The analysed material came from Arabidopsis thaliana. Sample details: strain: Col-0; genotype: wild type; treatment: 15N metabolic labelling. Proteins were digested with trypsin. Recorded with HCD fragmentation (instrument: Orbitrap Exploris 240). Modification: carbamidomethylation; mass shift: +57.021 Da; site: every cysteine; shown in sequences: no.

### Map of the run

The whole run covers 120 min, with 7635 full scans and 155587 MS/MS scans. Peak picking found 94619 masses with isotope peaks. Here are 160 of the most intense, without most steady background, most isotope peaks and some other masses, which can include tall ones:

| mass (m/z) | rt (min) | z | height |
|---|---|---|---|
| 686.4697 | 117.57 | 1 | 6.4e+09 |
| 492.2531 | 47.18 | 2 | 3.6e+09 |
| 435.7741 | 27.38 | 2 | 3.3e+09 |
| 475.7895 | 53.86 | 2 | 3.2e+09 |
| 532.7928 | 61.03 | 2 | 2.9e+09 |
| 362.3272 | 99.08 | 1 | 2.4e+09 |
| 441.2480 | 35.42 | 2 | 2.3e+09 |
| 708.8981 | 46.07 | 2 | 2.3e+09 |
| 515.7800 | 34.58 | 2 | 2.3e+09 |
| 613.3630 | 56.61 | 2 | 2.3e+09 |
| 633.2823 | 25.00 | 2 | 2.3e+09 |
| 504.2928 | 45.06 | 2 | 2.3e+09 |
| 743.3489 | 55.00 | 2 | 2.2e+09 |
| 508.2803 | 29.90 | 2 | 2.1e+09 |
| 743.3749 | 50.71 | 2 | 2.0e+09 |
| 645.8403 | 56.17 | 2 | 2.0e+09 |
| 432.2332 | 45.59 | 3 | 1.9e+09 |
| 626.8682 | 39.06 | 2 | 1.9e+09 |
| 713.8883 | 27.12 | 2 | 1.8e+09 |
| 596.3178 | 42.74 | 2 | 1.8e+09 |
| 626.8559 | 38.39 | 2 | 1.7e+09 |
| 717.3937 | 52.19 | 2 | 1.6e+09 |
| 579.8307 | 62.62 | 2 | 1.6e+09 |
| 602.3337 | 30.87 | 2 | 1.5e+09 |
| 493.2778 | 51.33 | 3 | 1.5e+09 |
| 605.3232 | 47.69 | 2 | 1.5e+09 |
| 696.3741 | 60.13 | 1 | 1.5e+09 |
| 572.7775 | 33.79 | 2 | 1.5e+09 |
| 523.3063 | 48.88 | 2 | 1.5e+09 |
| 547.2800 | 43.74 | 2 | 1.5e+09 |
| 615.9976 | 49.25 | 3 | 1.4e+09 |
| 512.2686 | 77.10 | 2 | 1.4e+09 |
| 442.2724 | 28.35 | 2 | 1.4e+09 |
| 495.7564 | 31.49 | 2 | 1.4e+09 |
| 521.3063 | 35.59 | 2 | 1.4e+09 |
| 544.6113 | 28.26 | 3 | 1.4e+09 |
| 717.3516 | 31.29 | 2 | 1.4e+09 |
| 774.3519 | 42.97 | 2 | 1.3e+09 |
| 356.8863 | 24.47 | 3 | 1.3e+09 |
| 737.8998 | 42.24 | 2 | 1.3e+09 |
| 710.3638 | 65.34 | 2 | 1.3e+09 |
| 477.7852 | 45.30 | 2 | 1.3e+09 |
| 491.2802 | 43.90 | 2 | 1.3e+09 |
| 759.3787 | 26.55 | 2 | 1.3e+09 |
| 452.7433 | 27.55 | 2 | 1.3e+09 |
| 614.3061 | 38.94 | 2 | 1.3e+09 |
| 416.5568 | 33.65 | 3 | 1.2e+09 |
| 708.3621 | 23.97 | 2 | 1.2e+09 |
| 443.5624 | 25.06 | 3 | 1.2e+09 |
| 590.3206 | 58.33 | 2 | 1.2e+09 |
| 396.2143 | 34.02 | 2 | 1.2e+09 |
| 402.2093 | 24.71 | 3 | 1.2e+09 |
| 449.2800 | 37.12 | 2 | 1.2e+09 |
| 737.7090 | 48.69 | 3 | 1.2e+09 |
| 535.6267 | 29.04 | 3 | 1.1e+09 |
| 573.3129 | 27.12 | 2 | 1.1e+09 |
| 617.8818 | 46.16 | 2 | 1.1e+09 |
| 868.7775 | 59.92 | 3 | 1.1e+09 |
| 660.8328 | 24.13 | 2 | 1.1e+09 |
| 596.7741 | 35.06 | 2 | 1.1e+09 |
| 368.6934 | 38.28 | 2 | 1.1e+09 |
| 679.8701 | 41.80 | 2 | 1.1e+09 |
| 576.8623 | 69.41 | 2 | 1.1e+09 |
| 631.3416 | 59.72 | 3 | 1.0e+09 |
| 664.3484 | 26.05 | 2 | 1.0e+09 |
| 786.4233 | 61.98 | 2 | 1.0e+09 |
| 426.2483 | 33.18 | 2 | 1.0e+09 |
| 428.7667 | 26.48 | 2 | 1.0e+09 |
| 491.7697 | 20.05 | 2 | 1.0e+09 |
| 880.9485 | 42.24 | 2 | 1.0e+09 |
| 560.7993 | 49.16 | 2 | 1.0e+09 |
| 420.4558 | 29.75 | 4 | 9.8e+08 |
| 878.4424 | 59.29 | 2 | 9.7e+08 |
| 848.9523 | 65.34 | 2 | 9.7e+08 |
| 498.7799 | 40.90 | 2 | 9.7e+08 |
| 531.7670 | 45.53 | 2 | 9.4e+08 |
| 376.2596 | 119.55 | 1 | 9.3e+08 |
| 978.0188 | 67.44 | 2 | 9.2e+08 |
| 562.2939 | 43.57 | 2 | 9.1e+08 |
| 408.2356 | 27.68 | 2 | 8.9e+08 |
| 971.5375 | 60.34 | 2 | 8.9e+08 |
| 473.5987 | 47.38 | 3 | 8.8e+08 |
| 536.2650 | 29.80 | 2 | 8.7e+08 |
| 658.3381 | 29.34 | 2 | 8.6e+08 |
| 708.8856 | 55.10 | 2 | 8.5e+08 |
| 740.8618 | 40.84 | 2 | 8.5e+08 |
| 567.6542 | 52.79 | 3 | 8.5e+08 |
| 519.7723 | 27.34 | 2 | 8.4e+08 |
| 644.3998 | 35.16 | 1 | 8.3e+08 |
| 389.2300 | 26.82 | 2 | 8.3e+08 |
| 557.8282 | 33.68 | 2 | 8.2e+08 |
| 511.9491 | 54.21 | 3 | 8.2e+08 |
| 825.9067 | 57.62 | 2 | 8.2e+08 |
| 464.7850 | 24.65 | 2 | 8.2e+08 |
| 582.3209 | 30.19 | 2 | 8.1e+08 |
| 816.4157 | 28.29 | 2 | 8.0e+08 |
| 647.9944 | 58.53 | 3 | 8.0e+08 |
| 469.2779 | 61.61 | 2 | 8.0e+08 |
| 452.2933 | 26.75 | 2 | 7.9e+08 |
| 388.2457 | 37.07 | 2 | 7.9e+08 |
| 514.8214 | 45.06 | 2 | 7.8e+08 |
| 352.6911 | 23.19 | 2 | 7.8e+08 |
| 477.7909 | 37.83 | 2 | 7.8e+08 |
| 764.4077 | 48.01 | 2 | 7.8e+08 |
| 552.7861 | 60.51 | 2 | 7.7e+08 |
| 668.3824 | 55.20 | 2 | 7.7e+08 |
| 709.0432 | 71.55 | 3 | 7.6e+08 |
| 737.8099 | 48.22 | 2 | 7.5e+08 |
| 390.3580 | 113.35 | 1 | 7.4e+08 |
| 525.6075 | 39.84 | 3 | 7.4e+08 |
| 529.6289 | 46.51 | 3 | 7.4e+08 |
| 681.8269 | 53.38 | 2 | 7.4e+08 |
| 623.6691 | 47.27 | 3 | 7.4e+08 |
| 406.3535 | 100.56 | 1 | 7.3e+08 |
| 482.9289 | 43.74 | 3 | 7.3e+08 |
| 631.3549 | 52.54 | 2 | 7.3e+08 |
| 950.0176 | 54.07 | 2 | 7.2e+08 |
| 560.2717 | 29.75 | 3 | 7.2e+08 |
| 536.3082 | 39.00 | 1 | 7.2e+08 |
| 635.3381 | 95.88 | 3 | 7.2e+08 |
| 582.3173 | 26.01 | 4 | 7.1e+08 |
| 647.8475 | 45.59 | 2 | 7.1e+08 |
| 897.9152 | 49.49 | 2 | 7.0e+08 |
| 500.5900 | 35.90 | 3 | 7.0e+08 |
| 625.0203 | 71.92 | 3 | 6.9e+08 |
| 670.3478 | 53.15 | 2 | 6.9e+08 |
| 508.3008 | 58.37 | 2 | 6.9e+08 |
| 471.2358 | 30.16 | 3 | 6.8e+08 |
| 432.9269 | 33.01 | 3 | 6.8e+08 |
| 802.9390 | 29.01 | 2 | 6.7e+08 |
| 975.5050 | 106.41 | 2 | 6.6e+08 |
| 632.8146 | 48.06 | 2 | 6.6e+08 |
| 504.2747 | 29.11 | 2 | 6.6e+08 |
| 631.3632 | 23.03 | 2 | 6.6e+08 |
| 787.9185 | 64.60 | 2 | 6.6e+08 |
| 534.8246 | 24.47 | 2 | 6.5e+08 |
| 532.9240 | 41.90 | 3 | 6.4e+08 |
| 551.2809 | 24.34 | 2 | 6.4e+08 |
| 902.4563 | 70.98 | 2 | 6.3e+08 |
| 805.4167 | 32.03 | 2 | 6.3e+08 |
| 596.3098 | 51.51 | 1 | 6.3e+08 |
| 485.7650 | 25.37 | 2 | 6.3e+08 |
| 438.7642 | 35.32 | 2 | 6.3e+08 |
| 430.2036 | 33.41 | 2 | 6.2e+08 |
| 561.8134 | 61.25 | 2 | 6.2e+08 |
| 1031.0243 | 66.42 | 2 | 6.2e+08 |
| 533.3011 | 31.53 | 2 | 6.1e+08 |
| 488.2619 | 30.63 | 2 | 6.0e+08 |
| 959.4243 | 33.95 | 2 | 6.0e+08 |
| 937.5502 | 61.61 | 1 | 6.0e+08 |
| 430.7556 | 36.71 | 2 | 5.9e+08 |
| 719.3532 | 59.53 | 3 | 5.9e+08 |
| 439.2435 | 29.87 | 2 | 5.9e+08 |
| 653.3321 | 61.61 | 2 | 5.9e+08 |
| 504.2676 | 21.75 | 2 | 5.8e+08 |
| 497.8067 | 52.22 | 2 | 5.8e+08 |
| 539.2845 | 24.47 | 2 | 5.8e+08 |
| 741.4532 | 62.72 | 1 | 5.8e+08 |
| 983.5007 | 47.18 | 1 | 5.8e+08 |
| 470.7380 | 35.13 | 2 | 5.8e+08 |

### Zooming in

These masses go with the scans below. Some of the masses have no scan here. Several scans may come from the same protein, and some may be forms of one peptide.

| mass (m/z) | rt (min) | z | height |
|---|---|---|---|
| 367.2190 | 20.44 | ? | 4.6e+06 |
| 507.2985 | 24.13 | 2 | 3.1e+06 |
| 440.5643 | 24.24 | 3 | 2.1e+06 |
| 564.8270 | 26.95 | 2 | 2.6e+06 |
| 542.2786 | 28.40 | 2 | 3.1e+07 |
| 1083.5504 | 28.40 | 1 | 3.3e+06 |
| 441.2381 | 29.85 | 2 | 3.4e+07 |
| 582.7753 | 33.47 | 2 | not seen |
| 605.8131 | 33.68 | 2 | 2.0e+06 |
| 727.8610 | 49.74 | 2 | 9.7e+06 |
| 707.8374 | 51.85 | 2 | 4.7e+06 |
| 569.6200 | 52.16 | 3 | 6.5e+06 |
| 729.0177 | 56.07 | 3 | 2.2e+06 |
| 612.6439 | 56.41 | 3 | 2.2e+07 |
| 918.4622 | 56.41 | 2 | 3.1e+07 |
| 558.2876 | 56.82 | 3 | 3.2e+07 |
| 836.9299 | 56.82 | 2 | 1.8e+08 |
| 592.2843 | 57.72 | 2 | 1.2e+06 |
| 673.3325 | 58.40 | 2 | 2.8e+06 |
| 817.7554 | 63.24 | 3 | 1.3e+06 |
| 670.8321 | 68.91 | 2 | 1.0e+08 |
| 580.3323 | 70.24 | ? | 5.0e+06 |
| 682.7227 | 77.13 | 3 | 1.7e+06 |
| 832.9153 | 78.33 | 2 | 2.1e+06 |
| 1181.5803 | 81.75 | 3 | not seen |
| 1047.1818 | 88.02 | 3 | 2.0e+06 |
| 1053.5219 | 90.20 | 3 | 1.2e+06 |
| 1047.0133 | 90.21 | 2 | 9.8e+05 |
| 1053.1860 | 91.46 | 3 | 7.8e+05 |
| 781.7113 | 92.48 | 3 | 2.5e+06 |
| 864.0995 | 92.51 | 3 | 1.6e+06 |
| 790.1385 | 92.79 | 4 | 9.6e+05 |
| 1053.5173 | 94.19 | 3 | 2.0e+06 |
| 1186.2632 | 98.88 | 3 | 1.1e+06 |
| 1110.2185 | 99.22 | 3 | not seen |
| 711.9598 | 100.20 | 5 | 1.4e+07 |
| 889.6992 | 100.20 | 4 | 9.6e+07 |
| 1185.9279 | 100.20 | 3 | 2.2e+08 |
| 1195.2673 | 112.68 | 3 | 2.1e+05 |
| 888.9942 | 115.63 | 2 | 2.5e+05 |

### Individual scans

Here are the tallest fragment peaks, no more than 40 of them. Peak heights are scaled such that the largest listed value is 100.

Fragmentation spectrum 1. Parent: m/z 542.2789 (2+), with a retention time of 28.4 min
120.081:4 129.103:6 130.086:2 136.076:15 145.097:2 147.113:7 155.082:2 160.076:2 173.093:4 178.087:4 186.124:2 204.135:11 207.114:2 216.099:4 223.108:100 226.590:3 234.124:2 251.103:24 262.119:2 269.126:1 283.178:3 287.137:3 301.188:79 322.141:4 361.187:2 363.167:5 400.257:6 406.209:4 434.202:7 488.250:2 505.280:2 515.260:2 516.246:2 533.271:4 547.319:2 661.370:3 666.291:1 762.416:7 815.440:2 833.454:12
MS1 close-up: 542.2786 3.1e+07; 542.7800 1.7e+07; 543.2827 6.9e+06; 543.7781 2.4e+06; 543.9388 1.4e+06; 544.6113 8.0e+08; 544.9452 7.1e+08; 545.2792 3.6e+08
Candidate: SYATNFVPGK
Conf.: almost certain
Annotated peaks:
147.11 → y1
204.14 → y2
301.19 → y3
400.26 → y4
661.37 → y6
762.42 → y7
833.45 → y8
251.10 → b2
322.14 → b3
129.10 → y1-H2O
130.09 → y1-NH3
186.12 → y2-H2O
283.18 → y3-H2O
815.44 → y8-H2O
666.29 → b6-H2O
223.11 → a2
533.27 → precursor-H2O++
145.10 → internal-AT-CO
155.08 → internal-PG
173.09 → internal-AT
216.10 → internal-TN
234.12 → internal-NF-CO
262.12 → internal-NF
269.13 → internal-ATN-H2O
287.14 → internal-ATN
361.19 → internal-NFV
363.17 → internal-TNF
434.20 → internal-ATNF
120.08 → imm. F
136.08 → imm. Y

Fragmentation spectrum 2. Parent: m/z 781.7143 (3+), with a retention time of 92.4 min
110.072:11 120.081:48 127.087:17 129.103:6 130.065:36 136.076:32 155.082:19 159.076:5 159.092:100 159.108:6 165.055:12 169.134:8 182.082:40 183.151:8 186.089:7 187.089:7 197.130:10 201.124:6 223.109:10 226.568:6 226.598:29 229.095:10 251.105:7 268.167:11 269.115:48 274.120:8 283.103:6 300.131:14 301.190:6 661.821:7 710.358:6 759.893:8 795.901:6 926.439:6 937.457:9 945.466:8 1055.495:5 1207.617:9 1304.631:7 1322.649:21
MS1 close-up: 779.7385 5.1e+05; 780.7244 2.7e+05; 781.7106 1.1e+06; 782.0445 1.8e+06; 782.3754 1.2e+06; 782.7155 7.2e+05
Candidate: GPIENLFDHLADPVANNAWSY
Conf.: highly likely
Annotated peaks:
182.08 → y1
269.12 → y2
155.08 → b2
268.17 → b3
1207.62 → b11
1322.65 → b12
661.82 → b12++
710.36 → b13++
759.89 → b14++
251.11 → y2-H2O
1304.63 → b12-H2O
127.09 → a2
169.13 → internal-PV-CO
186.09 → internal-AN
197.13 → internal-PV
229.10 → internal-NN
274.12 → internal-WS
300.13 → internal-ANN
110.07 → imm. H
120.08 → imm. F
136.08 → imm. Y
159.09 → imm. W

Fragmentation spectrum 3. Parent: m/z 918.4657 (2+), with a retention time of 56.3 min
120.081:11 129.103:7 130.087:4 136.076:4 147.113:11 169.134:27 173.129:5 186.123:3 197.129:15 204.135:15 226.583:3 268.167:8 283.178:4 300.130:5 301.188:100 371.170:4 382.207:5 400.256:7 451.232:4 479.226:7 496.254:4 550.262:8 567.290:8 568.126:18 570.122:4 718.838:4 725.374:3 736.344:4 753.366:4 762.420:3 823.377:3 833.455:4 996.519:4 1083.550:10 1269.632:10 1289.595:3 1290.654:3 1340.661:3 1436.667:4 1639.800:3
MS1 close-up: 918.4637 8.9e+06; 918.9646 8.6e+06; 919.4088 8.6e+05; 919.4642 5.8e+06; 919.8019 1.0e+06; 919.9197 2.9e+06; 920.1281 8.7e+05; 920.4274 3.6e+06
Relative to scan 1, this peptide measures about 752.37 Da heavier. The peaks in common include scan 1's y1, y2, y3, y4, y7 and y8.
Candidate: PVANNAWSYATNFVPGK
Conf.: almost certain
Annotated peaks:
147.11 → y1
204.14 → y2
301.19 → y3
400.26 → y4
762.42 → y7
833.46 → y8
996.52 → y9
1083.55 → y10
1269.63 → y11
1340.66 → y12
1639.80 → y15
197.13 → b2
268.17 → b3
382.21 → b4
496.25 → b5
567.29 → b6
753.37 → b7
1289.60 → b12
1436.67 → b13
129.10 → y1-H2O
130.09 → y1-NH3
186.12 → y2-H2O
283.18 → y3-H2O
479.23 → b5-NH3
550.26 → b6-NH3
736.34 → b7-NH3
823.38 → b8-NH3
169.13 → a2
725.37 → a7
300.13 → internal-ANN
371.17 → internal-ANNA
120.08 → imm. F
136.08 → imm. Y

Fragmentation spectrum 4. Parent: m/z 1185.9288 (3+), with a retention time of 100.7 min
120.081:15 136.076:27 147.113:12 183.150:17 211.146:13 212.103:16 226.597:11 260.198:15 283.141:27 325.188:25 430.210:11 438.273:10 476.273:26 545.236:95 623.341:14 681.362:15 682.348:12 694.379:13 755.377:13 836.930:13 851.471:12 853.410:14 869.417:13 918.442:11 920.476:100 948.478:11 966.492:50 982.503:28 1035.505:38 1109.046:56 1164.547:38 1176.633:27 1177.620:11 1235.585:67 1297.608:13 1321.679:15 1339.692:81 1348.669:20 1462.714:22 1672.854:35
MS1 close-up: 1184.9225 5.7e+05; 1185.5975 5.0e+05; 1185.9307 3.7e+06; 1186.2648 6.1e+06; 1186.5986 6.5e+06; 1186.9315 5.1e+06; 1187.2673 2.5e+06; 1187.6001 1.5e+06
Candidate: IGGGPLGEGLDPLYPGGAFDPLNLAEDPEAFSELK
Conf.: almost certain
Annotated peaks:
147.11 → y1
260.20 → y2
476.27 → y4
623.34 → y5
694.38 → y6
920.48 → y8
1035.51 → y9
1164.55 → y10
1235.59 → y11
1348.67 → y12
1462.71 → y13
1672.85 → y15
836.93 → y15++
1109.05 → y21++
681.36 → b8
851.47 → b10
966.49 → b11
1176.63 → b13
1339.69 → b14
948.48 → b11-H2O
1321.68 → b14-H2O
183.15 → internal-PL-CO
211.15 → internal-PL
212.10 → internal-GGP
283.14 → internal-PGGA
325.19 → internal-PLN
430.21 → internal-PGGAF
438.27 → internal-PLNL
545.24 → internal-PGGAFD
120.08 → imm. F
136.08 → imm. Y

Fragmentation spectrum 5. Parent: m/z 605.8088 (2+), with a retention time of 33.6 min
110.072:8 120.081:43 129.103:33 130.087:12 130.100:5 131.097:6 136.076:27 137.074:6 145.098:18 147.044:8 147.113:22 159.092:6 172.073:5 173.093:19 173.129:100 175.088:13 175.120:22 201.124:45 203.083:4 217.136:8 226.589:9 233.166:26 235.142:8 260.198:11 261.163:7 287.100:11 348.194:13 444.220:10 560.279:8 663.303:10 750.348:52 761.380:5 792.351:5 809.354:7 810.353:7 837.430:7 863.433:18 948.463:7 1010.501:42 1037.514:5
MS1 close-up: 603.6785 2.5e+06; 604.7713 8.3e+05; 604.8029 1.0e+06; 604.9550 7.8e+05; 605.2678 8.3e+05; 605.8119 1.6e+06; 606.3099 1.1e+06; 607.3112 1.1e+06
Candidate: TVFISGCGELK
Conf.: almost certain
Annotated peaks:
147.11 → y1
260.20 → y2
750.35 → y7
863.43 → y8
1010.50 → y9
201.12 → b2
348.19 → b3
129.10 → y1-H2O
130.09 → y1-NH3
173.13 → a2
233.17 → internal-FI-CO
261.16 → internal-FI
120.08 → imm. F

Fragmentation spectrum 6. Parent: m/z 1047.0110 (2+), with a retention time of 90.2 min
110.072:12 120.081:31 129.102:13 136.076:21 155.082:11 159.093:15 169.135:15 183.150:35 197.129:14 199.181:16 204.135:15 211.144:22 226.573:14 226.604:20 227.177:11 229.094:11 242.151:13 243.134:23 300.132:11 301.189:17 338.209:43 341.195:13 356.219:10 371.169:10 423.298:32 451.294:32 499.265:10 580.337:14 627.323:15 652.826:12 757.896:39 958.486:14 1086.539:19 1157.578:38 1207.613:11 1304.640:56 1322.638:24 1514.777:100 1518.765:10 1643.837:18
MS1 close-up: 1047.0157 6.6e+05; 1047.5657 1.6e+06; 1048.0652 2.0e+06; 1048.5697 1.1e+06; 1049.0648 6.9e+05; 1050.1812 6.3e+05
Candidate: GPIENLFDHIADPVANNAW
Conf.: less likely
Runners-up: GPIENLFDHLADPVANNAW (less likely)
Annotated peaks, taking the likeliest candidate:
155.08 → b2
1207.61 → b11
1322.64 → b12
1518.77 → b14
1304.64 → b12-H2O
652.83 → b12-H2O++
300.13 → internal-ANN
371.17 → internal-ANNA
110.07 → imm. H
120.08 → imm. F
159.09 → imm. W

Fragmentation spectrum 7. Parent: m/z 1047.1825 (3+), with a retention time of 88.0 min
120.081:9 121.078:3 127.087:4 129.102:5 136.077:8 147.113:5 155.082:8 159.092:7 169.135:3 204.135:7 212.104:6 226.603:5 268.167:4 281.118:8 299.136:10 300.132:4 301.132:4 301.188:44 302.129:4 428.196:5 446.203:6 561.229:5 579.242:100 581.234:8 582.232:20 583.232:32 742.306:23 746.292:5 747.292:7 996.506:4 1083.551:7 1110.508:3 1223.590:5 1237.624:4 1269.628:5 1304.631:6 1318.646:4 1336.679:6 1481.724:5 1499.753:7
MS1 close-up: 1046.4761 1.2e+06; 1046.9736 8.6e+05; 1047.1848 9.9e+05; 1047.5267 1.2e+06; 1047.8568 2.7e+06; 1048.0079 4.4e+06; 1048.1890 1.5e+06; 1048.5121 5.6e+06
Candidate: GPIENLFDHLAD[Dehydrated]PVANNAWSYATNFVPGK
Conf.: less likely
Runners-up: GPIENLFD[Dehydrated]HLADPVANNAWSYATNFVPGK (less likely)
Annotated peaks, taking the likeliest candidate:
147.11 → y1
204.14 → y2
301.19 → y3
1083.55 → y10
1269.63 → y11
155.08 → b2
268.17 → b3
1304.63 → b12
129.10 → y1-H2O
127.09 → a2
300.13 → internal-ANN
120.08 → imm. F
136.08 → imm. Y
159.09 → imm. W

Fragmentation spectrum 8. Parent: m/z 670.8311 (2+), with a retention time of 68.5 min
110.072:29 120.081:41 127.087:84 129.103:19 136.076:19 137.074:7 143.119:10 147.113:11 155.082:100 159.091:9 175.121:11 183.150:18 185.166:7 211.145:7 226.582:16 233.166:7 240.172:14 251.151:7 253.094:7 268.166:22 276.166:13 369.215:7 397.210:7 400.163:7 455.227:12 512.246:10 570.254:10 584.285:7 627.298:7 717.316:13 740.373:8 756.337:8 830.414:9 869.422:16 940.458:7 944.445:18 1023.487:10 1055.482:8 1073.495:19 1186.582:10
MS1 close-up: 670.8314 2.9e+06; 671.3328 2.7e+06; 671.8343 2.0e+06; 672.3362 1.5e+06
Candidate: GPIENLFDHIAD
Conf.: about even
Runners-up: GPIENLFDHLAD (about even)
Annotated peaks, taking the likeliest candidate:
455.23 → y4
570.25 → y5
717.32 → y6
830.41 → y7
944.45 → y8
1073.50 → y9
1186.58 → y10
155.08 → b2
268.17 → b3
397.21 → b4
1023.49 → b9
512.25 → b9++
1055.48 → y9-H2O
137.07 → b2-H2O
127.09 → a2
240.17 → a3
369.22 → a4
183.15 → internal-PI-CO
211.15 → internal-PI
251.15 → internal-HI
253.09 → internal-DH
400.16 → internal-FDH
110.07 → imm. H
120.08 → imm. F

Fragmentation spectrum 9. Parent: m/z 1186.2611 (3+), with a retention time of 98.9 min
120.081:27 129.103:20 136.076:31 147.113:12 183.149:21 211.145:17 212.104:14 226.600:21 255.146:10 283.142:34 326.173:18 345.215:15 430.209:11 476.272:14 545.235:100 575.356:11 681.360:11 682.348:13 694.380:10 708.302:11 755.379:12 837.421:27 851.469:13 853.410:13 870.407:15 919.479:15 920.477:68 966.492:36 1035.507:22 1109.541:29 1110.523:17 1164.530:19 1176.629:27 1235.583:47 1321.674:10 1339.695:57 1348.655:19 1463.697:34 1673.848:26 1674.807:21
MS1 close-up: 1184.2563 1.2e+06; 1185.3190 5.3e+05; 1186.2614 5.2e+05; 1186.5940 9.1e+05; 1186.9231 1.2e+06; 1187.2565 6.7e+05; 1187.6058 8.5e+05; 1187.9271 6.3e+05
Against scan 4, this peptide measures about 1.00 Da heavier. Recurring here: scan 4's b13, b14, y1, y4, y6, y8, y9 and y11. Shifted by that mass, divided by the ion's charge: that scan's y13 to 1463.70, y15 to 1673.85, y15++ to 837.42, y21++ to 1109.54.
Candidate: IGGGPLGEGLDPLYPGGAFDPLN[Deamidated]LAEDPEAFSELK
Conf.: highly likely
Annotated peaks:
147.11 → y1
476.27 → y4
694.38 → y6
920.48 → y8
1035.51 → y9
1235.58 → y11
1463.70 → y13
1673.85 → y15
837.42 → y15++
1109.54 → y21++
681.36 → b8
851.47 → b10
966.49 → b11
1176.63 → b13
1339.70 → b14
129.10 → y1-H2O
1321.67 → b14-H2O
183.15 → internal-PL-CO
211.15 → internal-PL
212.10 → internal-GGP
283.14 → internal-PGGA
326.17 → internal-LDP
430.21 → internal-PGGAF
545.24 → internal-PGGAFD
120.08 → imm. F
136.08 → imm. Y

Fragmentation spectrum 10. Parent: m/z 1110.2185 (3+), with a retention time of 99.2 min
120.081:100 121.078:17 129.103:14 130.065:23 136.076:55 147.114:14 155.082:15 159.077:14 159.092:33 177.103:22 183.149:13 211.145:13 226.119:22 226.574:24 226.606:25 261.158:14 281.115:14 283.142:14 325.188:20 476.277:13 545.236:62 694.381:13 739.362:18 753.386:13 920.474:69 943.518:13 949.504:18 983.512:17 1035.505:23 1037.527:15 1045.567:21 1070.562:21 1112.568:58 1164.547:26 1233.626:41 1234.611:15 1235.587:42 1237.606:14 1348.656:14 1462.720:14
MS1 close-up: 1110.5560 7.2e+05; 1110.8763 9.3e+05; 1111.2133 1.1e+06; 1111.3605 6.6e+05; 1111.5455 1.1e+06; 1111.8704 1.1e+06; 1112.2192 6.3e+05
Against scan 4, this peptide measures about 227.13 Da lighter. Recurring here: that scan's y4, y6, y8, y9, y10, y11, y12 and y13. Shifted by that mass: that scan's b11 to 739.36 (b8 here), b13 to 949.50 (b10 here), b14 to 1112.57 (b11 here).
Candidate: GPLGEGLDPLYPGGAFDPLNLAEDPEAFSELK
Conf.: highly likely
Annotated peaks:
147.11 → y1
476.28 → y4
694.38 → y6
920.47 → y8
1035.51 → y9
1164.55 → y10
1235.59 → y11
1348.66 → y12
1462.72 → y13
155.08 → b2
325.19 → b4
739.36 → b8
949.50 → b10
1112.57 → b11
129.10 → y1-H2O
183.15 → internal-PL-CO
211.15 → internal-PL
283.14 → internal-PGGA
545.24 → internal-PGGAFD
120.08 → imm. F
136.08 → imm. Y

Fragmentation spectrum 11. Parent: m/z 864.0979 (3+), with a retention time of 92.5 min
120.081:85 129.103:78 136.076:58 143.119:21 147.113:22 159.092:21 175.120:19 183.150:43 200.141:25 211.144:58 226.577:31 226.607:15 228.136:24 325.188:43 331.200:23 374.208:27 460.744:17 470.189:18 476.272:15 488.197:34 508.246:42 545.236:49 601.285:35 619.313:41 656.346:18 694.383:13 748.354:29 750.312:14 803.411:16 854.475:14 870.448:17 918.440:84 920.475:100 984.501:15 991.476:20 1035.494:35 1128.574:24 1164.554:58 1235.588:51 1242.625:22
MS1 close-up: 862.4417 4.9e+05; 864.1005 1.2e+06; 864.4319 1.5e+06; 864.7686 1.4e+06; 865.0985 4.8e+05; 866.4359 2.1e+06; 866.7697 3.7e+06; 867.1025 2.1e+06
Against scan 10, this peptide measures about 738.36 Da lighter. Shared peaks include scan 10's y1, y4, y6, y8, y9, y10 and y11. Moved by the same mass: that scan's b10 to 211.14 (b2 here), b11 to 374.21 (b3 here).
Candidate: PLYPGGAFDPLNLAEDPEAFSELK
Conf.: almost certain
Annotated peaks:
147.11 → y1
476.27 → y4
694.38 → y6
920.48 → y8
460.74 → y8++
1035.49 → y9
1164.55 → y10
1235.59 → y11
211.14 → b2
374.21 → b3
656.35 → b7
803.41 → b8
918.44 → b9
1128.57 → b11
1242.63 → b12
129.10 → y1-H2O
183.15 → a2
200.14 → internal-LN-CO
228.14 → internal-LN
325.19 → internal-PLN
545.24 → internal-PGGAFD
120.08 → imm. F
136.08 → imm. Y

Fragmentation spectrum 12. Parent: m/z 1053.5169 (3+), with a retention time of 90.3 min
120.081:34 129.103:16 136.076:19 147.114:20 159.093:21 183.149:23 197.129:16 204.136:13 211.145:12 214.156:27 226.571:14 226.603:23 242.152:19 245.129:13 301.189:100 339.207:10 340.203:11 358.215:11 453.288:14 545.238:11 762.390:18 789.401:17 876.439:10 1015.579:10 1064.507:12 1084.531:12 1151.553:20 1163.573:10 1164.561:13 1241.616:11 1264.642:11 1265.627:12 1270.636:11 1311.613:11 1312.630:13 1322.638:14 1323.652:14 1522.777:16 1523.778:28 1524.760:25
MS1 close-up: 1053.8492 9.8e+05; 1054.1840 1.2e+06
Against scan 3, this peptide measures about 1322.61 Da heavier. Recurring here: that scan's y1, y2 and y3.
Candidate: GPIENLFDHLADPVANNAWSYATN[Deamidated]FVPGK
Conf.: about even
Annotated peaks:
147.11 → y1
204.14 → y2
301.19 → y3
1084.53 → y10
1270.64 → y11
1322.64 → b12
129.10 → y1-H2O
1323.65 → y12-H2O
120.08 → imm. F
136.08 → imm. Y
159.09 → imm. W

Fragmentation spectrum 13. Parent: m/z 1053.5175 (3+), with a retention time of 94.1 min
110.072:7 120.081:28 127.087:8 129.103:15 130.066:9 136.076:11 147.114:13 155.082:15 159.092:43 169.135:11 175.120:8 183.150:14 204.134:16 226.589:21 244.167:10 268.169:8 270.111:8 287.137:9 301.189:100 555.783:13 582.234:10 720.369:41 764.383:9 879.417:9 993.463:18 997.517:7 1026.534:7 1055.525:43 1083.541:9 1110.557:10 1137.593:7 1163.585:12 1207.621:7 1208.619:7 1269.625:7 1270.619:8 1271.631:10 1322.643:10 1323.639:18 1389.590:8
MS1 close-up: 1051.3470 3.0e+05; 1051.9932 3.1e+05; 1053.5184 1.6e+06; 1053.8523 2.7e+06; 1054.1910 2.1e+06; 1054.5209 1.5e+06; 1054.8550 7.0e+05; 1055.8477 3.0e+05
Candidate: GPIENLFDHLADPVANN[Deamidated]AWSYATNFVPGK
Conf.: less likely
Runners-up: GPIENLFDHLADPVANNAWSYATN[Deamidated]FVPGK (less likely); GPIENLFDHLADPVAN[Deamidated]NAWSYATNFVPGK (less likely); GPIENLFDHLADPVANNAWSYATNFVPGK with an M+1 precursor (less likely)
Annotated peaks, taking the likeliest candidate:
147.11 → y1
204.13 → y2
301.19 → y3
1083.54 → y10
1269.63 → y11
155.08 → b2
268.17 → b3
1207.62 → b11
1322.64 → b12
129.10 → y1-H2O
1323.64 → y12-NH3
127.09 → a2
287.14 → internal-ATN
110.07 → imm. H
120.08 → imm. F
136.08 → imm. Y
159.09 → imm. W
1208.62 → b11 M+1
1270.62 → y11 M+1
1271.63 → y11 M+2

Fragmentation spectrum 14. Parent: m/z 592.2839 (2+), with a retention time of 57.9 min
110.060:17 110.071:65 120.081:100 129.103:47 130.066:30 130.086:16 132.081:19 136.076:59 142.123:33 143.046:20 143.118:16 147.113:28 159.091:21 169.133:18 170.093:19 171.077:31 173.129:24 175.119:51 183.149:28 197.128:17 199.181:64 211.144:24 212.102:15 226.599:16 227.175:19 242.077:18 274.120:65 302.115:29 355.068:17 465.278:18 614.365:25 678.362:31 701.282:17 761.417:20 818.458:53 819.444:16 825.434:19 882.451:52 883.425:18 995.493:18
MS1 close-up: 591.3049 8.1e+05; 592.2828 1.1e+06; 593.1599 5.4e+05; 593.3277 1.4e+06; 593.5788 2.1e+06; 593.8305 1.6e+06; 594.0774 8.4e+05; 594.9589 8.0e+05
Candidate: DWGFSGVM[Oxidation]LR
Conf.: highly likely
Annotated peaks:
175.12 → y1
678.36 → y6
825.43 → y7
882.45 → y8
302.12 → b2
614.37 → y6-CH4SO
818.46 → y8-CH4SO
274.12 → a2
120.08 → imm. F
159.09 → imm. W

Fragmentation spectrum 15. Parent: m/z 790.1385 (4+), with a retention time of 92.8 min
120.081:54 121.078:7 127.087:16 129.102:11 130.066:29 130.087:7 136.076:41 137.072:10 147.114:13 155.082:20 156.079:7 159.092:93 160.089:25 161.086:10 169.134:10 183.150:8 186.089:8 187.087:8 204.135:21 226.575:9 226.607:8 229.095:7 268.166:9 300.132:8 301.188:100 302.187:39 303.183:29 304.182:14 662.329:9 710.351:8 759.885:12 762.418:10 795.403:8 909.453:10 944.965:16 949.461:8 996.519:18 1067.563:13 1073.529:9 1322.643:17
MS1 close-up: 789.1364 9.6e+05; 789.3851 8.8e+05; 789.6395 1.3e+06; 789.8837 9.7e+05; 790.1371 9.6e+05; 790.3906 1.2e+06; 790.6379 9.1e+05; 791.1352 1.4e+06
Against scan 2, this peptide measures about 814.40 Da heavier. The peaks in common include that scan's b2, b3, b12, b13++ and b14++.
Candidate: GPIENLFDHLADPVANNAWSYATNFVPGK
Conf.: highly likely
Annotated peaks:
147.11 → y1
204.14 → y2
301.19 → y3
762.42 → y7
996.52 → y9
155.08 → b2
268.17 → b3
1322.64 → b12
710.35 → b13++
759.89 → b14++
795.40 → b15++
909.45 → b17++
944.97 → b18++
129.10 → y1-H2O
130.09 → y1-NH3
662.33 → y12-NH3++
137.07 → b2-H2O
127.09 → a2
186.09 → internal-AN
229.10 → internal-NN
300.13 → internal-ANN
120.08 → imm. F
136.08 → imm. Y
159.09 → imm. W

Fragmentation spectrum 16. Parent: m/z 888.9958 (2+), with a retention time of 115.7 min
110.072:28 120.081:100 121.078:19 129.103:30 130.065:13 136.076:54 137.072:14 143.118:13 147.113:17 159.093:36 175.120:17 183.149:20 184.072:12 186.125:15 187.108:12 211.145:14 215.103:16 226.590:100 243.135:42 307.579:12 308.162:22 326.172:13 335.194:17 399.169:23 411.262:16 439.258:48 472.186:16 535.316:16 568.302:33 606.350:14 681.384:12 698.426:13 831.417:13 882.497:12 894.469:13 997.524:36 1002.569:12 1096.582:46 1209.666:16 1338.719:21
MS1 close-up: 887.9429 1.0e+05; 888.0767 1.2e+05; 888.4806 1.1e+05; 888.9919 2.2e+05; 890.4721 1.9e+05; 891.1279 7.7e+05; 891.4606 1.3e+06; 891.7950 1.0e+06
Candidate: [Gln->pyro-Glu]-QTLLELVDYIATVSTK
Conf.: almost certain
Annotated peaks:
147.11 → y1
335.19 → y3
535.32 → y5
606.35 → y6
882.50 → y8
997.52 → y9
1338.72 → y12
326.17 → b3
439.26 → b4
568.30 → b5
681.38 → b6
129.10 → y1-H2O
308.16 → b3-H2O
411.26 → a4
136.08 → imm. Y

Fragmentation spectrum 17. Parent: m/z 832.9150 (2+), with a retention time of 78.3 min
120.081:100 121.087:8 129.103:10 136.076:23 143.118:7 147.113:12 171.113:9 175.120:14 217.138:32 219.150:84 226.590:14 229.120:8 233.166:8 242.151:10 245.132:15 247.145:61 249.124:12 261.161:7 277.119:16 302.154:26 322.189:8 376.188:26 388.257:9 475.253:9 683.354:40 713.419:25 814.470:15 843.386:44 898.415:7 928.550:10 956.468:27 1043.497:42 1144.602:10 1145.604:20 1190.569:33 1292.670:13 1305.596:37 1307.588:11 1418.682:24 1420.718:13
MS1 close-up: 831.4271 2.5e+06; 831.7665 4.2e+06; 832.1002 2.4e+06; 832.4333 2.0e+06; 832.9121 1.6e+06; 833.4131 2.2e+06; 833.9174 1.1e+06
Candidate: VFLDFSLCPTYFR
Conf.: almost certain
Annotated peaks:
175.12 → y1
322.19 → y2
683.35 → y5
843.39 → y6
956.47 → y7
1043.50 → y8
1190.57 → y9
1305.60 → y10
1418.68 → y11
247.15 → b2
475.25 → b4
219.15 → a2
229.12 → internal-LD
233.17 → internal-FL-CO
261.16 → internal-FL
376.19 → internal-FLD
120.08 → imm. F
136.08 → imm. Y

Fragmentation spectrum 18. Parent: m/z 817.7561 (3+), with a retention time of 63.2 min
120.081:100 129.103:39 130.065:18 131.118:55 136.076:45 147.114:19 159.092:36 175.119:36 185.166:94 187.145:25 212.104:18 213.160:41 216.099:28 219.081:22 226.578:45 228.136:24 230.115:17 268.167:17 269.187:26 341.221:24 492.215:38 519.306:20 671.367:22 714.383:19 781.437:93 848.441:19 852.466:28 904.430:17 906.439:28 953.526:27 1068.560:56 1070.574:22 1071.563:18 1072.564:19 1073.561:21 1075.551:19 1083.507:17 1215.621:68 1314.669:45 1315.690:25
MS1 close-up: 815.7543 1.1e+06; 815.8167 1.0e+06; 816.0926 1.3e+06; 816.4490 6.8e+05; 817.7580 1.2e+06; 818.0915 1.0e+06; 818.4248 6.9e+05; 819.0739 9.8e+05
Candidate: LVQTMDYATIVFDTAPTGHTLR with an M+1 precursor
Conf.: highly likely
Annotated peaks:
175.12 → y1
781.44 → y7
852.47 → y8
953.53 → y9
1068.56 → y10
1215.62 → y11
1314.67 → y12
714.38 → y13++
213.16 → b2
341.22 → b3
904.43 → b8-H2O
185.17 → a2
212.10 → internal-QT-H2O
228.14 → internal-VQ
230.12 → internal-QT
120.08 → imm. F
136.08 → imm. Y

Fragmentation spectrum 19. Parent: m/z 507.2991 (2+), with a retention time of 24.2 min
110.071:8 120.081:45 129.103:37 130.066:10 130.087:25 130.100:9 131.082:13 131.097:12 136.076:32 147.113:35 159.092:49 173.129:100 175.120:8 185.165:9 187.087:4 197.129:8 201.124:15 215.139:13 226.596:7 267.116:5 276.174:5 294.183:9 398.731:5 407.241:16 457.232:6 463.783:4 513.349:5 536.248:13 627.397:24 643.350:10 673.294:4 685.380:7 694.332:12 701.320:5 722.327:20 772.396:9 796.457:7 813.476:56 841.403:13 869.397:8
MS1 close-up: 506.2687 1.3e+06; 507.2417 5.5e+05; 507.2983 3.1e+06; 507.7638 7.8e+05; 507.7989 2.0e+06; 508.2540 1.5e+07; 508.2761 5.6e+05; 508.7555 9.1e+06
Candidate: SLWNRPLK
Conf.: almost certain
Annotated peaks:
147.11 → y1
513.35 → y4
627.40 → y5
813.48 → y6
407.24 → y6++
463.78 → y7++
201.12 → b2
129.10 → y1-H2O
130.09 → y1-NH3
398.73 → y6-NH3++
173.13 → a2
457.23 → internal-WNR
159.09 → imm. W

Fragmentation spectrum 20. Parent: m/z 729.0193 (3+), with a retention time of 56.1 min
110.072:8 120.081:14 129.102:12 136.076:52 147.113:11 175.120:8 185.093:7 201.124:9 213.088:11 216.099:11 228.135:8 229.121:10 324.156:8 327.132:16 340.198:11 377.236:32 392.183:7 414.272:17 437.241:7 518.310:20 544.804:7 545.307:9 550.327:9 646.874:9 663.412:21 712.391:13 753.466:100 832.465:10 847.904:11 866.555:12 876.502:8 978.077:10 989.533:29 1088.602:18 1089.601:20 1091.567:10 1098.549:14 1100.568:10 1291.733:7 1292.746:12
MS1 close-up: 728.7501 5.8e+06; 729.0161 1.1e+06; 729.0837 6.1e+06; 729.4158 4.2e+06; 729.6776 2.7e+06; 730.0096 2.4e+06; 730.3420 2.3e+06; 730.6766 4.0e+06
Candidate: LDYVSMMAQEHAYSLAVEK
Conf.: about even
Annotated peaks:
147.11 → y1
847.90 → y15++
229.12 → b2
392.18 → b3
129.10 → y1-H2O
201.12 → a2
110.07 → imm. H
136.08 → imm. Y

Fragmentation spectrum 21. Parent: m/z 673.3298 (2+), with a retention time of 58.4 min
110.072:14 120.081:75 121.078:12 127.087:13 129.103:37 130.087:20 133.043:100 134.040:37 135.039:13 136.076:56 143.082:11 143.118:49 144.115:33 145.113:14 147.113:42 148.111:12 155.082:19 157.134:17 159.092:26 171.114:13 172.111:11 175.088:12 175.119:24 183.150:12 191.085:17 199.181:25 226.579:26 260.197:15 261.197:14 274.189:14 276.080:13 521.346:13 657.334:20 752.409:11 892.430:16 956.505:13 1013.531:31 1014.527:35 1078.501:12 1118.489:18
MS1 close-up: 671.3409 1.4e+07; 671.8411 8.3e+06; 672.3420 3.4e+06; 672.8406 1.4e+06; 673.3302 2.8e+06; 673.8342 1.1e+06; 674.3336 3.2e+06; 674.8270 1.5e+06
Candidate: GPLWEEISAGMR
Conf.: more likely than not
Runners-up: GIPSSADNIQTDK (less likely)
Annotated peaks, taking the likeliest candidate:
175.12 → y1
892.43 → y8
1078.50 → y9
155.08 → b2
127.09 → a2
159.09 → imm. W

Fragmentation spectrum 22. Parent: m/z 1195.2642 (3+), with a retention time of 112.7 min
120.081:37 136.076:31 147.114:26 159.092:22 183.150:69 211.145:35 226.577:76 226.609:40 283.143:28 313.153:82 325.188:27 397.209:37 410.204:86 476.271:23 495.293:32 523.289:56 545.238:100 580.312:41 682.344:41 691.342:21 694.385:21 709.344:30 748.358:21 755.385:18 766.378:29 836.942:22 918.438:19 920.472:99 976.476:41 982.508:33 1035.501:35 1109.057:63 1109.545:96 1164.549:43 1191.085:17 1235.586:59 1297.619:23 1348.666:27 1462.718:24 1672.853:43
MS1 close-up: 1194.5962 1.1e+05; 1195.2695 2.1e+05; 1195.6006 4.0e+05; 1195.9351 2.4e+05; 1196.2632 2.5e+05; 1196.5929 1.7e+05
Relative to scan 4, the neutral mass is about 28.01 Da heavier. The peaks in common include that scan's y9, y10, y11, y12, y13, y15, y15++ and y21++.
Candidate: [Formyl]-IGGGPLGEGLDPLYPGGAFDPLNLAEDPEAFSELK
Conf.: highly likely
Annotated peaks:
147.11 → y1
476.27 → y4
694.39 → y6
920.47 → y8
1035.50 → y9
1164.55 → y10
1235.59 → y11
1348.67 → y12
1462.72 → y13
1672.85 → y15
836.94 → y15++
1109.06 → y21++
313.15 → b4
410.20 → b5
523.29 → b6
580.31 → b7
709.34 → b8
766.38 → b9
691.34 → b8-H2O
748.36 → b9-H2O
976.48 → b11-H2O
495.29 → a6
183.15 → internal-PL-CO
211.15 → internal-PL
283.14 → internal-PGGA
325.19 → internal-PLN
397.21 → internal-PLGE
545.24 → internal-PGGAFD
120.08 → imm. F
136.08 → imm. Y

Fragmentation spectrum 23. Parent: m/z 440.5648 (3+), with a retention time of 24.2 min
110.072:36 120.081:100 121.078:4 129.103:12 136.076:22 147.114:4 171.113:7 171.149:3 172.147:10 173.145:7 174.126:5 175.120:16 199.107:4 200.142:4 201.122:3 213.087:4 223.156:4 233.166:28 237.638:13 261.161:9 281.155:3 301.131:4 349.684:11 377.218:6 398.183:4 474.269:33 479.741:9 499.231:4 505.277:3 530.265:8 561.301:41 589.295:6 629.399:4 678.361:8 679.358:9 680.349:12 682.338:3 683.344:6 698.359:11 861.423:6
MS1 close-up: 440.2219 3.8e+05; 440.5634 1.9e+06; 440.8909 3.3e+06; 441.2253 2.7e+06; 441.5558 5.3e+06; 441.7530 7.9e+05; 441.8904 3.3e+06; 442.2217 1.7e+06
Candidate: FLTPYHPTTSR
Conf.: almost certain
Annotated peaks:
175.12 → y1
561.30 → y5
281.16 → y5++
698.36 → y6
349.68 → y6++
861.42 → y7
479.74 → y8++
530.27 → y9++
261.16 → b2
680.35 → y6-H2O
233.17 → a2
171.11 → internal-TP-CO
199.11 → internal-TP
301.13 → internal-YH
398.18 → internal-PYH
499.23 → internal-TPYH
110.07 → imm. H
120.08 → imm. F
136.08 → imm. Y

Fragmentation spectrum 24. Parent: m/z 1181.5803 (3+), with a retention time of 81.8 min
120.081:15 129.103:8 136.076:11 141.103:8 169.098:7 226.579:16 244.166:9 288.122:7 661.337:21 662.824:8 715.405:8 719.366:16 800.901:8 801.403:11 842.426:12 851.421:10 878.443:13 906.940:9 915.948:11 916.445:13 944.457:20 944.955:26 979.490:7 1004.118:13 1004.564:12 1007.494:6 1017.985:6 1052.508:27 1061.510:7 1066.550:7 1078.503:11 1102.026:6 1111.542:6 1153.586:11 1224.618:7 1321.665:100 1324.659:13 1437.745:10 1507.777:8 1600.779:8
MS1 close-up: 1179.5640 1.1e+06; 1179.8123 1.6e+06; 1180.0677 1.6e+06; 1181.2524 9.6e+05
Candidate: LSMESLIHHFELYTEGFSVPASSTYTAVEAPK with an M+1 precursor
Conf.: highly likely
Annotated peaks:
244.17 → y2
715.41 → y7
1066.55 → y10
1153.59 → y11
1224.62 → y12
1321.67 → y13
661.34 → y13++
1507.78 → y15
1324.66 → b11
662.82 → b11++
1437.75 → b12
719.37 → b12++
1600.78 → b13
800.90 → b13++
851.42 → b14++
915.95 → b15++
944.46 → b16++
1017.99 → b17++
1061.51 → b18++
129.10 → y1-H2O
842.43 → b14-H2O++
906.94 → b15-H2O++
1052.51 → b18-H2O++
1102.03 → b19-H2O++
141.10 → internal-PA-CO
169.10 → internal-PA
288.12 → internal-TEG
120.08 → imm. F
136.08 → imm. Y
801.40 → b13++ M+1
916.45 → b15++ M+1
944.96 → b16++ M+1

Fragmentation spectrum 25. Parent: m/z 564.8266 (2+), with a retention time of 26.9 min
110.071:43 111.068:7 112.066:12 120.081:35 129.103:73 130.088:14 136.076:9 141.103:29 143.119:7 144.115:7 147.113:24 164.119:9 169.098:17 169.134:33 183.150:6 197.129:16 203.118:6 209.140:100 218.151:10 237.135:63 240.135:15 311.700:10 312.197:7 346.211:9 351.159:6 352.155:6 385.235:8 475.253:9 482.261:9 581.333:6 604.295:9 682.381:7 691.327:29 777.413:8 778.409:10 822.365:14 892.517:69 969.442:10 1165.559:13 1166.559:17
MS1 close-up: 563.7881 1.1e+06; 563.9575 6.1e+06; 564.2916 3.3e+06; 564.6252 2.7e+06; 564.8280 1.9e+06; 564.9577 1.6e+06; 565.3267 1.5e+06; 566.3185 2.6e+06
Candidate: HVPITVSTFK
Conf.: almost certain
Annotated peaks:
147.11 → y1
482.26 → y4
581.33 → y5
682.38 → y6
892.52 → y8
237.14 → b2
129.10 → y1-H2O
130.09 → y1-NH3
209.14 → a2
169.13 → internal-VP-CO
197.13 → internal-VP
110.07 → imm. H
120.08 → imm. F

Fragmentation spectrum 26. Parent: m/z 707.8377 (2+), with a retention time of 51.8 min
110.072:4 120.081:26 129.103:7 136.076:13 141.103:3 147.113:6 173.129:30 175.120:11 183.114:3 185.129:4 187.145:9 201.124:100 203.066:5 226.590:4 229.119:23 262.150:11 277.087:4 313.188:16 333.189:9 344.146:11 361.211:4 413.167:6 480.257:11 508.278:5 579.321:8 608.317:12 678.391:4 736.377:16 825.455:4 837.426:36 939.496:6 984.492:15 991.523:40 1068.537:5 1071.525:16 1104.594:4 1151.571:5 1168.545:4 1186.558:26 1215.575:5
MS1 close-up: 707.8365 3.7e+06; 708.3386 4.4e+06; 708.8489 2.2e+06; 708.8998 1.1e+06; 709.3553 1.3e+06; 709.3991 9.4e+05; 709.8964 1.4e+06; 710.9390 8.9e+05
Candidate: DIDSFTQQFASR
Conf.: almost certain
Annotated peaks:
175.12 → y1
262.15 → y2
333.19 → y3
480.26 → y4
608.32 → y5
736.38 → y6
837.43 → y7
984.49 → y8
1071.53 → y9
1186.56 → y10
229.12 → b2
344.15 → b3
1168.55 → y10-H2O
413.17 → b4-H2O
201.12 → a2
203.07 → internal-DS
120.08 → imm. F
Apparently also in the isolation window: TVM[Oxidation]ENFVAFVDK (2+), giving y1 147.11, y3 361.21, y4 508.28, y7 825.46, y8 939.50, y9 1068.54, y10 1215.58

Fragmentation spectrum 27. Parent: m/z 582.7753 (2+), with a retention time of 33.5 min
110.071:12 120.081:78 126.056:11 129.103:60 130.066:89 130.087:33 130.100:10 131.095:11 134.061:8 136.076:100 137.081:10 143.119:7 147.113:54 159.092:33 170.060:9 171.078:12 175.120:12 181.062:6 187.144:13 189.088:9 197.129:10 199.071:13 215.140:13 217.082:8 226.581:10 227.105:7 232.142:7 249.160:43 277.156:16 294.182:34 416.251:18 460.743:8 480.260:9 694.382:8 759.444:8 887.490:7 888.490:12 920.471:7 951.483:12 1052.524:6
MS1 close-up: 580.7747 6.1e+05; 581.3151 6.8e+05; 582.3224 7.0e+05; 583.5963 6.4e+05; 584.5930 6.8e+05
Relative to scan 11, the neutral mass is about 1425.74 Da lighter. The peaks in common include scan 11's y1, y6, y8 and y8++.
Candidate: EDPEAFSELK
Conf.: about even
Annotated peaks:
147.11 → y1
694.38 → y6
920.47 → y8
460.74 → y8++
129.10 → y1-H2O
130.09 → y1-NH3
217.08 → a2
120.08 → imm. F

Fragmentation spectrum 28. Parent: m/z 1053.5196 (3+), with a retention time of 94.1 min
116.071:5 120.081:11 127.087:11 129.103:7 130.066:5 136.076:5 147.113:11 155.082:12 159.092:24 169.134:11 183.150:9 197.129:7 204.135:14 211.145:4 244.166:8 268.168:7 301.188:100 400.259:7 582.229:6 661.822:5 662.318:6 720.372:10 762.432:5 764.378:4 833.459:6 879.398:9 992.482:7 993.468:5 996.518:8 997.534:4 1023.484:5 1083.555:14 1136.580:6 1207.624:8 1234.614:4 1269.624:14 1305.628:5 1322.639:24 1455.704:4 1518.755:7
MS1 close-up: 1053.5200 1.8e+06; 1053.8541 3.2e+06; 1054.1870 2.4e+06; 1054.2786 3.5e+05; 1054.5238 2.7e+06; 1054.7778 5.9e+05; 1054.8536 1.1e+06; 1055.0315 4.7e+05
Candidate: GPIENLFDHLADPVANN[Deamidated]AWSYATNFVPGK
Conf.: about even
Runners-up: GPIENLFDHLADPVANNAWSYATNFVPGK with an M+1 precursor (less likely); GPIENLFDHLADPVAN[Deamidated]NAWSYATNFVPGK (less likely)
Annotated peaks, taking the likeliest candidate:
147.11 → y1
204.14 → y2
301.19 → y3
400.26 → y4
833.46 → y8
996.52 → y9
1083.56 → y10
1269.62 → y11
1455.70 → y13
155.08 → b2
268.17 → b3
1023.48 → b9
1136.58 → b10
1207.62 → b11
1322.64 → b12
661.82 → b12++
1518.76 → b14
129.10 → y1-H2O
662.32 → y12-NH3++
1305.63 → b12-NH3
127.09 → a2
169.13 → internal-PV-CO
183.15 → internal-PI-CO
197.13 → internal-PV
211.15 → internal-PI
120.08 → imm. F
136.08 → imm. Y
159.09 → imm. W

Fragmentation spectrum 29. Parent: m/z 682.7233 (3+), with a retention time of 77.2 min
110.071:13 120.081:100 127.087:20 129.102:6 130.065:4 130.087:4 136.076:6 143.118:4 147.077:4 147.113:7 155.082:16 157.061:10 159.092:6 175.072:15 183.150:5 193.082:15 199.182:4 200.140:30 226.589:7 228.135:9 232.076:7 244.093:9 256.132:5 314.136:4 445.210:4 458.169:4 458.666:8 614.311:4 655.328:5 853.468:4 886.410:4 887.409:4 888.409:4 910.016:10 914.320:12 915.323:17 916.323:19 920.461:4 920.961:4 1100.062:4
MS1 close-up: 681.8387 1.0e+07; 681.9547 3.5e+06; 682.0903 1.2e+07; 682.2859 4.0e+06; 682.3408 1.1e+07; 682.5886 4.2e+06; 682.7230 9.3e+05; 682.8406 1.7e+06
Candidate: NILLQTIGDKFELWNLK with an M+1 precursor
Conf.: less likely
Runners-up: NILLQ[Deamidated]TIGDKFELWNLK (less likely); NILLQTIGDKFELWN[Deamidated]LK (less likely)
Annotated peaks, taking the likeliest candidate:
147.11 → y1
228.14 → b2
129.10 → y1-H2O
130.09 → y1-NH3
200.14 → a2
120.08 → imm. F
159.09 → imm. W

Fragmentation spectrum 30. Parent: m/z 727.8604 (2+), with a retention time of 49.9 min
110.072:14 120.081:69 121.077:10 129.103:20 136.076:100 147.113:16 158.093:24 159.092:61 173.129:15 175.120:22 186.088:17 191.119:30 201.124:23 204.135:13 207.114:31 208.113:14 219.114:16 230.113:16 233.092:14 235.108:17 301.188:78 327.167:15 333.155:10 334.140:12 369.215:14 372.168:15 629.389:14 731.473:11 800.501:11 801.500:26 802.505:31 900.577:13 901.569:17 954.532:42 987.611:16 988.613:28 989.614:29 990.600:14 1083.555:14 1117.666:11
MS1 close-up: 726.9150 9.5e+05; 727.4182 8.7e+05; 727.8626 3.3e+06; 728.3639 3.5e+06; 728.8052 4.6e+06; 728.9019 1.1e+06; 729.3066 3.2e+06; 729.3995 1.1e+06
Relative to scan 1, this peptide measures about 371.16 Da heavier. The peaks in common include that scan's y1, y2 and y3.
Candidate: NAWSYATNFVPGK
Conf.: more likely than not
Annotated peaks:
147.11 → y1
204.14 → y2
301.19 → y3
1083.56 → y10
186.09 → b2
372.17 → b3
129.10 → y1-H2O
158.09 → a2
207.11 → internal-YA-CO
235.11 → internal-YA
120.08 → imm. F
136.08 → imm. Y
159.09 → imm. W

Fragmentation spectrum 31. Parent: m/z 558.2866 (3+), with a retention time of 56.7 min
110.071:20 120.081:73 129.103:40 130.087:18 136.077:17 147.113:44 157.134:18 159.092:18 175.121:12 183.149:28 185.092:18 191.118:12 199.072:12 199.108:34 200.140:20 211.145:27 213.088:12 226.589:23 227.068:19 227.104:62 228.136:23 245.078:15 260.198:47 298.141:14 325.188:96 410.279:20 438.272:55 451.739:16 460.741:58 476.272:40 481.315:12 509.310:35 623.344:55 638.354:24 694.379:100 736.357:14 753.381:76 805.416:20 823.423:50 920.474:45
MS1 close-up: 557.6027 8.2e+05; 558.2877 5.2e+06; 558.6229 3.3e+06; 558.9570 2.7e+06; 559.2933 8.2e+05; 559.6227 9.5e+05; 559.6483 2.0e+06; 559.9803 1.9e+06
Relative to scan 11, the neutral mass is about 917.43 Da lighter. Recurring here: scan 11's b2, y1, y4, y6, y8 and y8++. Shifted by that mass: scan 11's b12 to 325.19 (b3 here).
Candidate: PLNLAEDPEAFSELK
Conf.: almost certain
Annotated peaks:
147.11 → y1
260.20 → y2
476.27 → y4
623.34 → y5
694.38 → y6
823.42 → y7
920.47 → y8
460.74 → y8++
211.15 → b2
325.19 → b3
438.27 → b4
509.31 → b5
638.35 → b6
753.38 → b7
129.10 → y1-H2O
130.09 → y1-NH3
805.42 → y7-H2O
451.74 → y8-H2O++
736.36 → b7-NH3
183.15 → a2
410.28 → a4
481.32 → a5
185.09 → internal-DP-CO
199.11 → internal-PE-CO
200.14 → internal-LN-CO
213.09 → internal-DP
227.07 → internal-ED-H2O
227.10 → internal-PE
228.14 → internal-LN
245.08 → internal-ED
298.14 → internal-PEA
120.08 → imm. F

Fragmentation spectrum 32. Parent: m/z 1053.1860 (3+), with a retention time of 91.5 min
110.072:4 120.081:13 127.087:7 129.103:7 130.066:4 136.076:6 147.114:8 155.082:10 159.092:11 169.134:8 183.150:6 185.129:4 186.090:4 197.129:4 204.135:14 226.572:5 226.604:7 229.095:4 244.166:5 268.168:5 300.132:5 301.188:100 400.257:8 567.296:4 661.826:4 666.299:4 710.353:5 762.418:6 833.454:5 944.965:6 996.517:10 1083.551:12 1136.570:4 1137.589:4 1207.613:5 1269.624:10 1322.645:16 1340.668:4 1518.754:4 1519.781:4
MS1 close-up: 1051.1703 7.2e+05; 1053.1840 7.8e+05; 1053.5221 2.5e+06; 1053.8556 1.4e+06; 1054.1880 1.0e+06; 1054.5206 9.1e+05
Same neutral mass as scan 15, at another charge. Shared peaks include that scan's b12, b13++, b18++, y1, y2, y3, y7 and y9.
Candidate: GPIENLFDHLADPVANNAWSYATNFVPGK
Conf.: almost certain
Annotated peaks:
147.11 → y1
204.14 → y2
301.19 → y3
400.26 → y4
762.42 → y7
833.45 → y8
996.52 → y9
1083.55 → y10
1269.62 → y11
1340.67 → y12
155.08 → b2
268.17 → b3
1136.57 → b10
1207.61 → b11
1322.65 → b12
661.83 → b12++
710.35 → b13++
1518.75 → b14
944.97 → b18++
129.10 → y1-H2O
127.09 → a2
169.13 → internal-PV-CO
185.13 → internal-LA
186.09 → internal-AN
197.13 → internal-PV
229.10 → internal-NN
300.13 → internal-ANN
110.07 → imm. H
120.08 → imm. F
136.08 → imm. Y
159.09 → imm. W

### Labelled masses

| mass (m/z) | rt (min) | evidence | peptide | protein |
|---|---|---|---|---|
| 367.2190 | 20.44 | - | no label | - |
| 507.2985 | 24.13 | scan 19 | SLWNRPLK | CYP28 |
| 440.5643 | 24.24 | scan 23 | FLTPYHPTTSR | GET3A |
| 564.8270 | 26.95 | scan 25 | HVPITVSTFK | CYP28 |
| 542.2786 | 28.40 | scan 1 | SYATNFVPGK | LHCB2.2 |
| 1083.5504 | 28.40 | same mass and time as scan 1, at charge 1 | SYATNFVPGK | LHCB2.2 |
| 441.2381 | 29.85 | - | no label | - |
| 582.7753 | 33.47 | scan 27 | EDPEAFSELK (uncertain) | LHCB2.2 (or a close relative), if the peptide is right |
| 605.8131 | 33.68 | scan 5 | TVFISGCGELK | CYP28 |
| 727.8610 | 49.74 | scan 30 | NAWSYATNFVPGK (uncertain) | LHCB2.2, if the peptide is right |
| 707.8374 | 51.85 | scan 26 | DIDSFTQQFASR | NAD7 |
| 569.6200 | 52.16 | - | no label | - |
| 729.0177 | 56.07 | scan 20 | LDYVSMMAQEHAYSLAVEK (uncertain) | NAD7, if the peptide is right |
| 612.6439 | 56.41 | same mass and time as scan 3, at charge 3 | PVANNAWSYATNFVPGK | LHCB2.2 |
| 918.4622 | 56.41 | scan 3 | PVANNAWSYATNFVPGK | LHCB2.2 |
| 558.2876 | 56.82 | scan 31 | PLNLAEDPEAFSELK | LHCB2.2 (or a close relative) |
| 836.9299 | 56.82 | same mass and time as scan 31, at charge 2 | PLNLAEDPEAFSELK | LHCB2.2 (or a close relative) |
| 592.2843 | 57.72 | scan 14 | DWGFSGVM[Oxidation]LR | NAD7 |
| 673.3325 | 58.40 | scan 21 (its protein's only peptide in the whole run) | GPLWEEISAGMR (uncertain) | DF1 (or a close relative), if the peptide is right (rests on one peptide) |
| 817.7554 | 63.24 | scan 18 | LVQTMDYATIVFDTAPTGHTLR with an M+1 precursor | GET3A |
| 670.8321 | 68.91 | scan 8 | GPIENLFDHIAD (I or L uncertain) | LHCB2.2 (or a close relative) |
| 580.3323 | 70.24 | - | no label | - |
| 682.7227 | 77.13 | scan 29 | NILLQTIGDKFELWNLK with an M+1 precursor (only a guess) | VHA-a3, if the peptide is right |
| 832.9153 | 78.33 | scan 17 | VFLDFSLCPTYFR | CYP28 |
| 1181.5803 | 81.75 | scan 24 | LSMESLIHHFELYTEGFSVPASSTYTAVEAPK with an M+1 precursor | NAD7 |
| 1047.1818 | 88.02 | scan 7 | GPIENLFDHLAD[Dehydrated]PVANNAWSYATNFVPGK (only a guess) | LHCB2.2, if the peptide is right |
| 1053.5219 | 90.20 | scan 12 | GPIENLFDHLADPVANNAWSYATN[Deamidated]FVPGK (uncertain) | LHCB2.2, if the peptide is right |
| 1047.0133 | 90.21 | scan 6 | GPIENLFDHIADPVANNAW (only a guess) | LHCB2.2 (or a close relative), if the peptide is right |
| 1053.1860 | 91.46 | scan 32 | GPIENLFDHLADPVANNAWSYATNFVPGK | LHCB2.2 |
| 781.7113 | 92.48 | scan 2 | GPIENLFDHLADPVANNAWSY | LHCB2.2 (or a close relative) |
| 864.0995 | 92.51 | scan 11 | PLYPGGAFDPLNLAEDPEAFSELK | LHCB2.2 (or a close relative) |
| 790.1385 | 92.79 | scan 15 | GPIENLFDHLADPVANNAWSYATNFVPGK | LHCB2.2 |
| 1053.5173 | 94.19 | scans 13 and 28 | GPIENLFDHLADPVANN[Deamidated]AWSYATNFVPGK (modification uncertain) | LHCB2.2 |
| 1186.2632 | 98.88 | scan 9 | IGGGPLGEGLDPLYPGGAFDPLN[Deamidated]LAEDPEAFSELK | LHCB2.2 (or a close relative) |
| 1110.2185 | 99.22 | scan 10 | GPLGEGLDPLYPGGAFDPLNLAEDPEAFSELK | LHCB2.2 (or a close relative) |
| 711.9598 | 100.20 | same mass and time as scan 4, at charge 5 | IGGGPLGEGLDPLYPGGAFDPLNLAEDPEAFSELK | LHCB2.2 (or a close relative) |
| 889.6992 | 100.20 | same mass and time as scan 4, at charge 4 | IGGGPLGEGLDPLYPGGAFDPLNLAEDPEAFSELK | LHCB2.2 (or a close relative) |
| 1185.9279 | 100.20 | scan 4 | IGGGPLGEGLDPLYPGGAFDPLNLAEDPEAFSELK | LHCB2.2 (or a close relative) |
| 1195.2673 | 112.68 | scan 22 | [Formyl]-IGGGPLGEGLDPLYPGGAFDPLNLAEDPEAFSELK | LHCB2.2 (or a close relative) |
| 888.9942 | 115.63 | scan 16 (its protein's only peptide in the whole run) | [Gln->pyro-Glu]-QTLLELVDYIATVSTK | B'GAMMA (rests on one peptide) |

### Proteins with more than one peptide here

- Scans 1, 2, 3, 4, 8, 9, 10, 11, 15, 22, 28, 31 and 32: 9 peptides of Chlorophyll a-b binding protein 2.2, chloroplastic (LHCB2.2, Q9S7J7). These scans cover residues 176-210 and 237-265 of its 265 residues. 6 of the peptides could also come from a close relative. Scans 6, 7, 12, 13, 27 and 30 may belong here too.
- Scans 5, 17, 19 and 25: 4 peptides of Peptidyl-prolyl cis-trans isomerase CYP28, chloroplastic (CYP28, O65220). These scans cover residues 45-57, 87-96 and 252-270 of its 281 residues.
- Scans 14, 24 and 26: 3 peptides of NADH dehydrogenase [ubiquinone] iron-sulfur protein 2 (NAD7, P93306). These scans cover residues 174-185, 216-225 and 304-335 of its 394 residues. Scan 20 may belong here too.
- Scans 18 and 23: 2 peptides of ATPase GET3A (GET3A, Q949M9). These scans cover residues 128-149 and 313-323 of its 353 residues.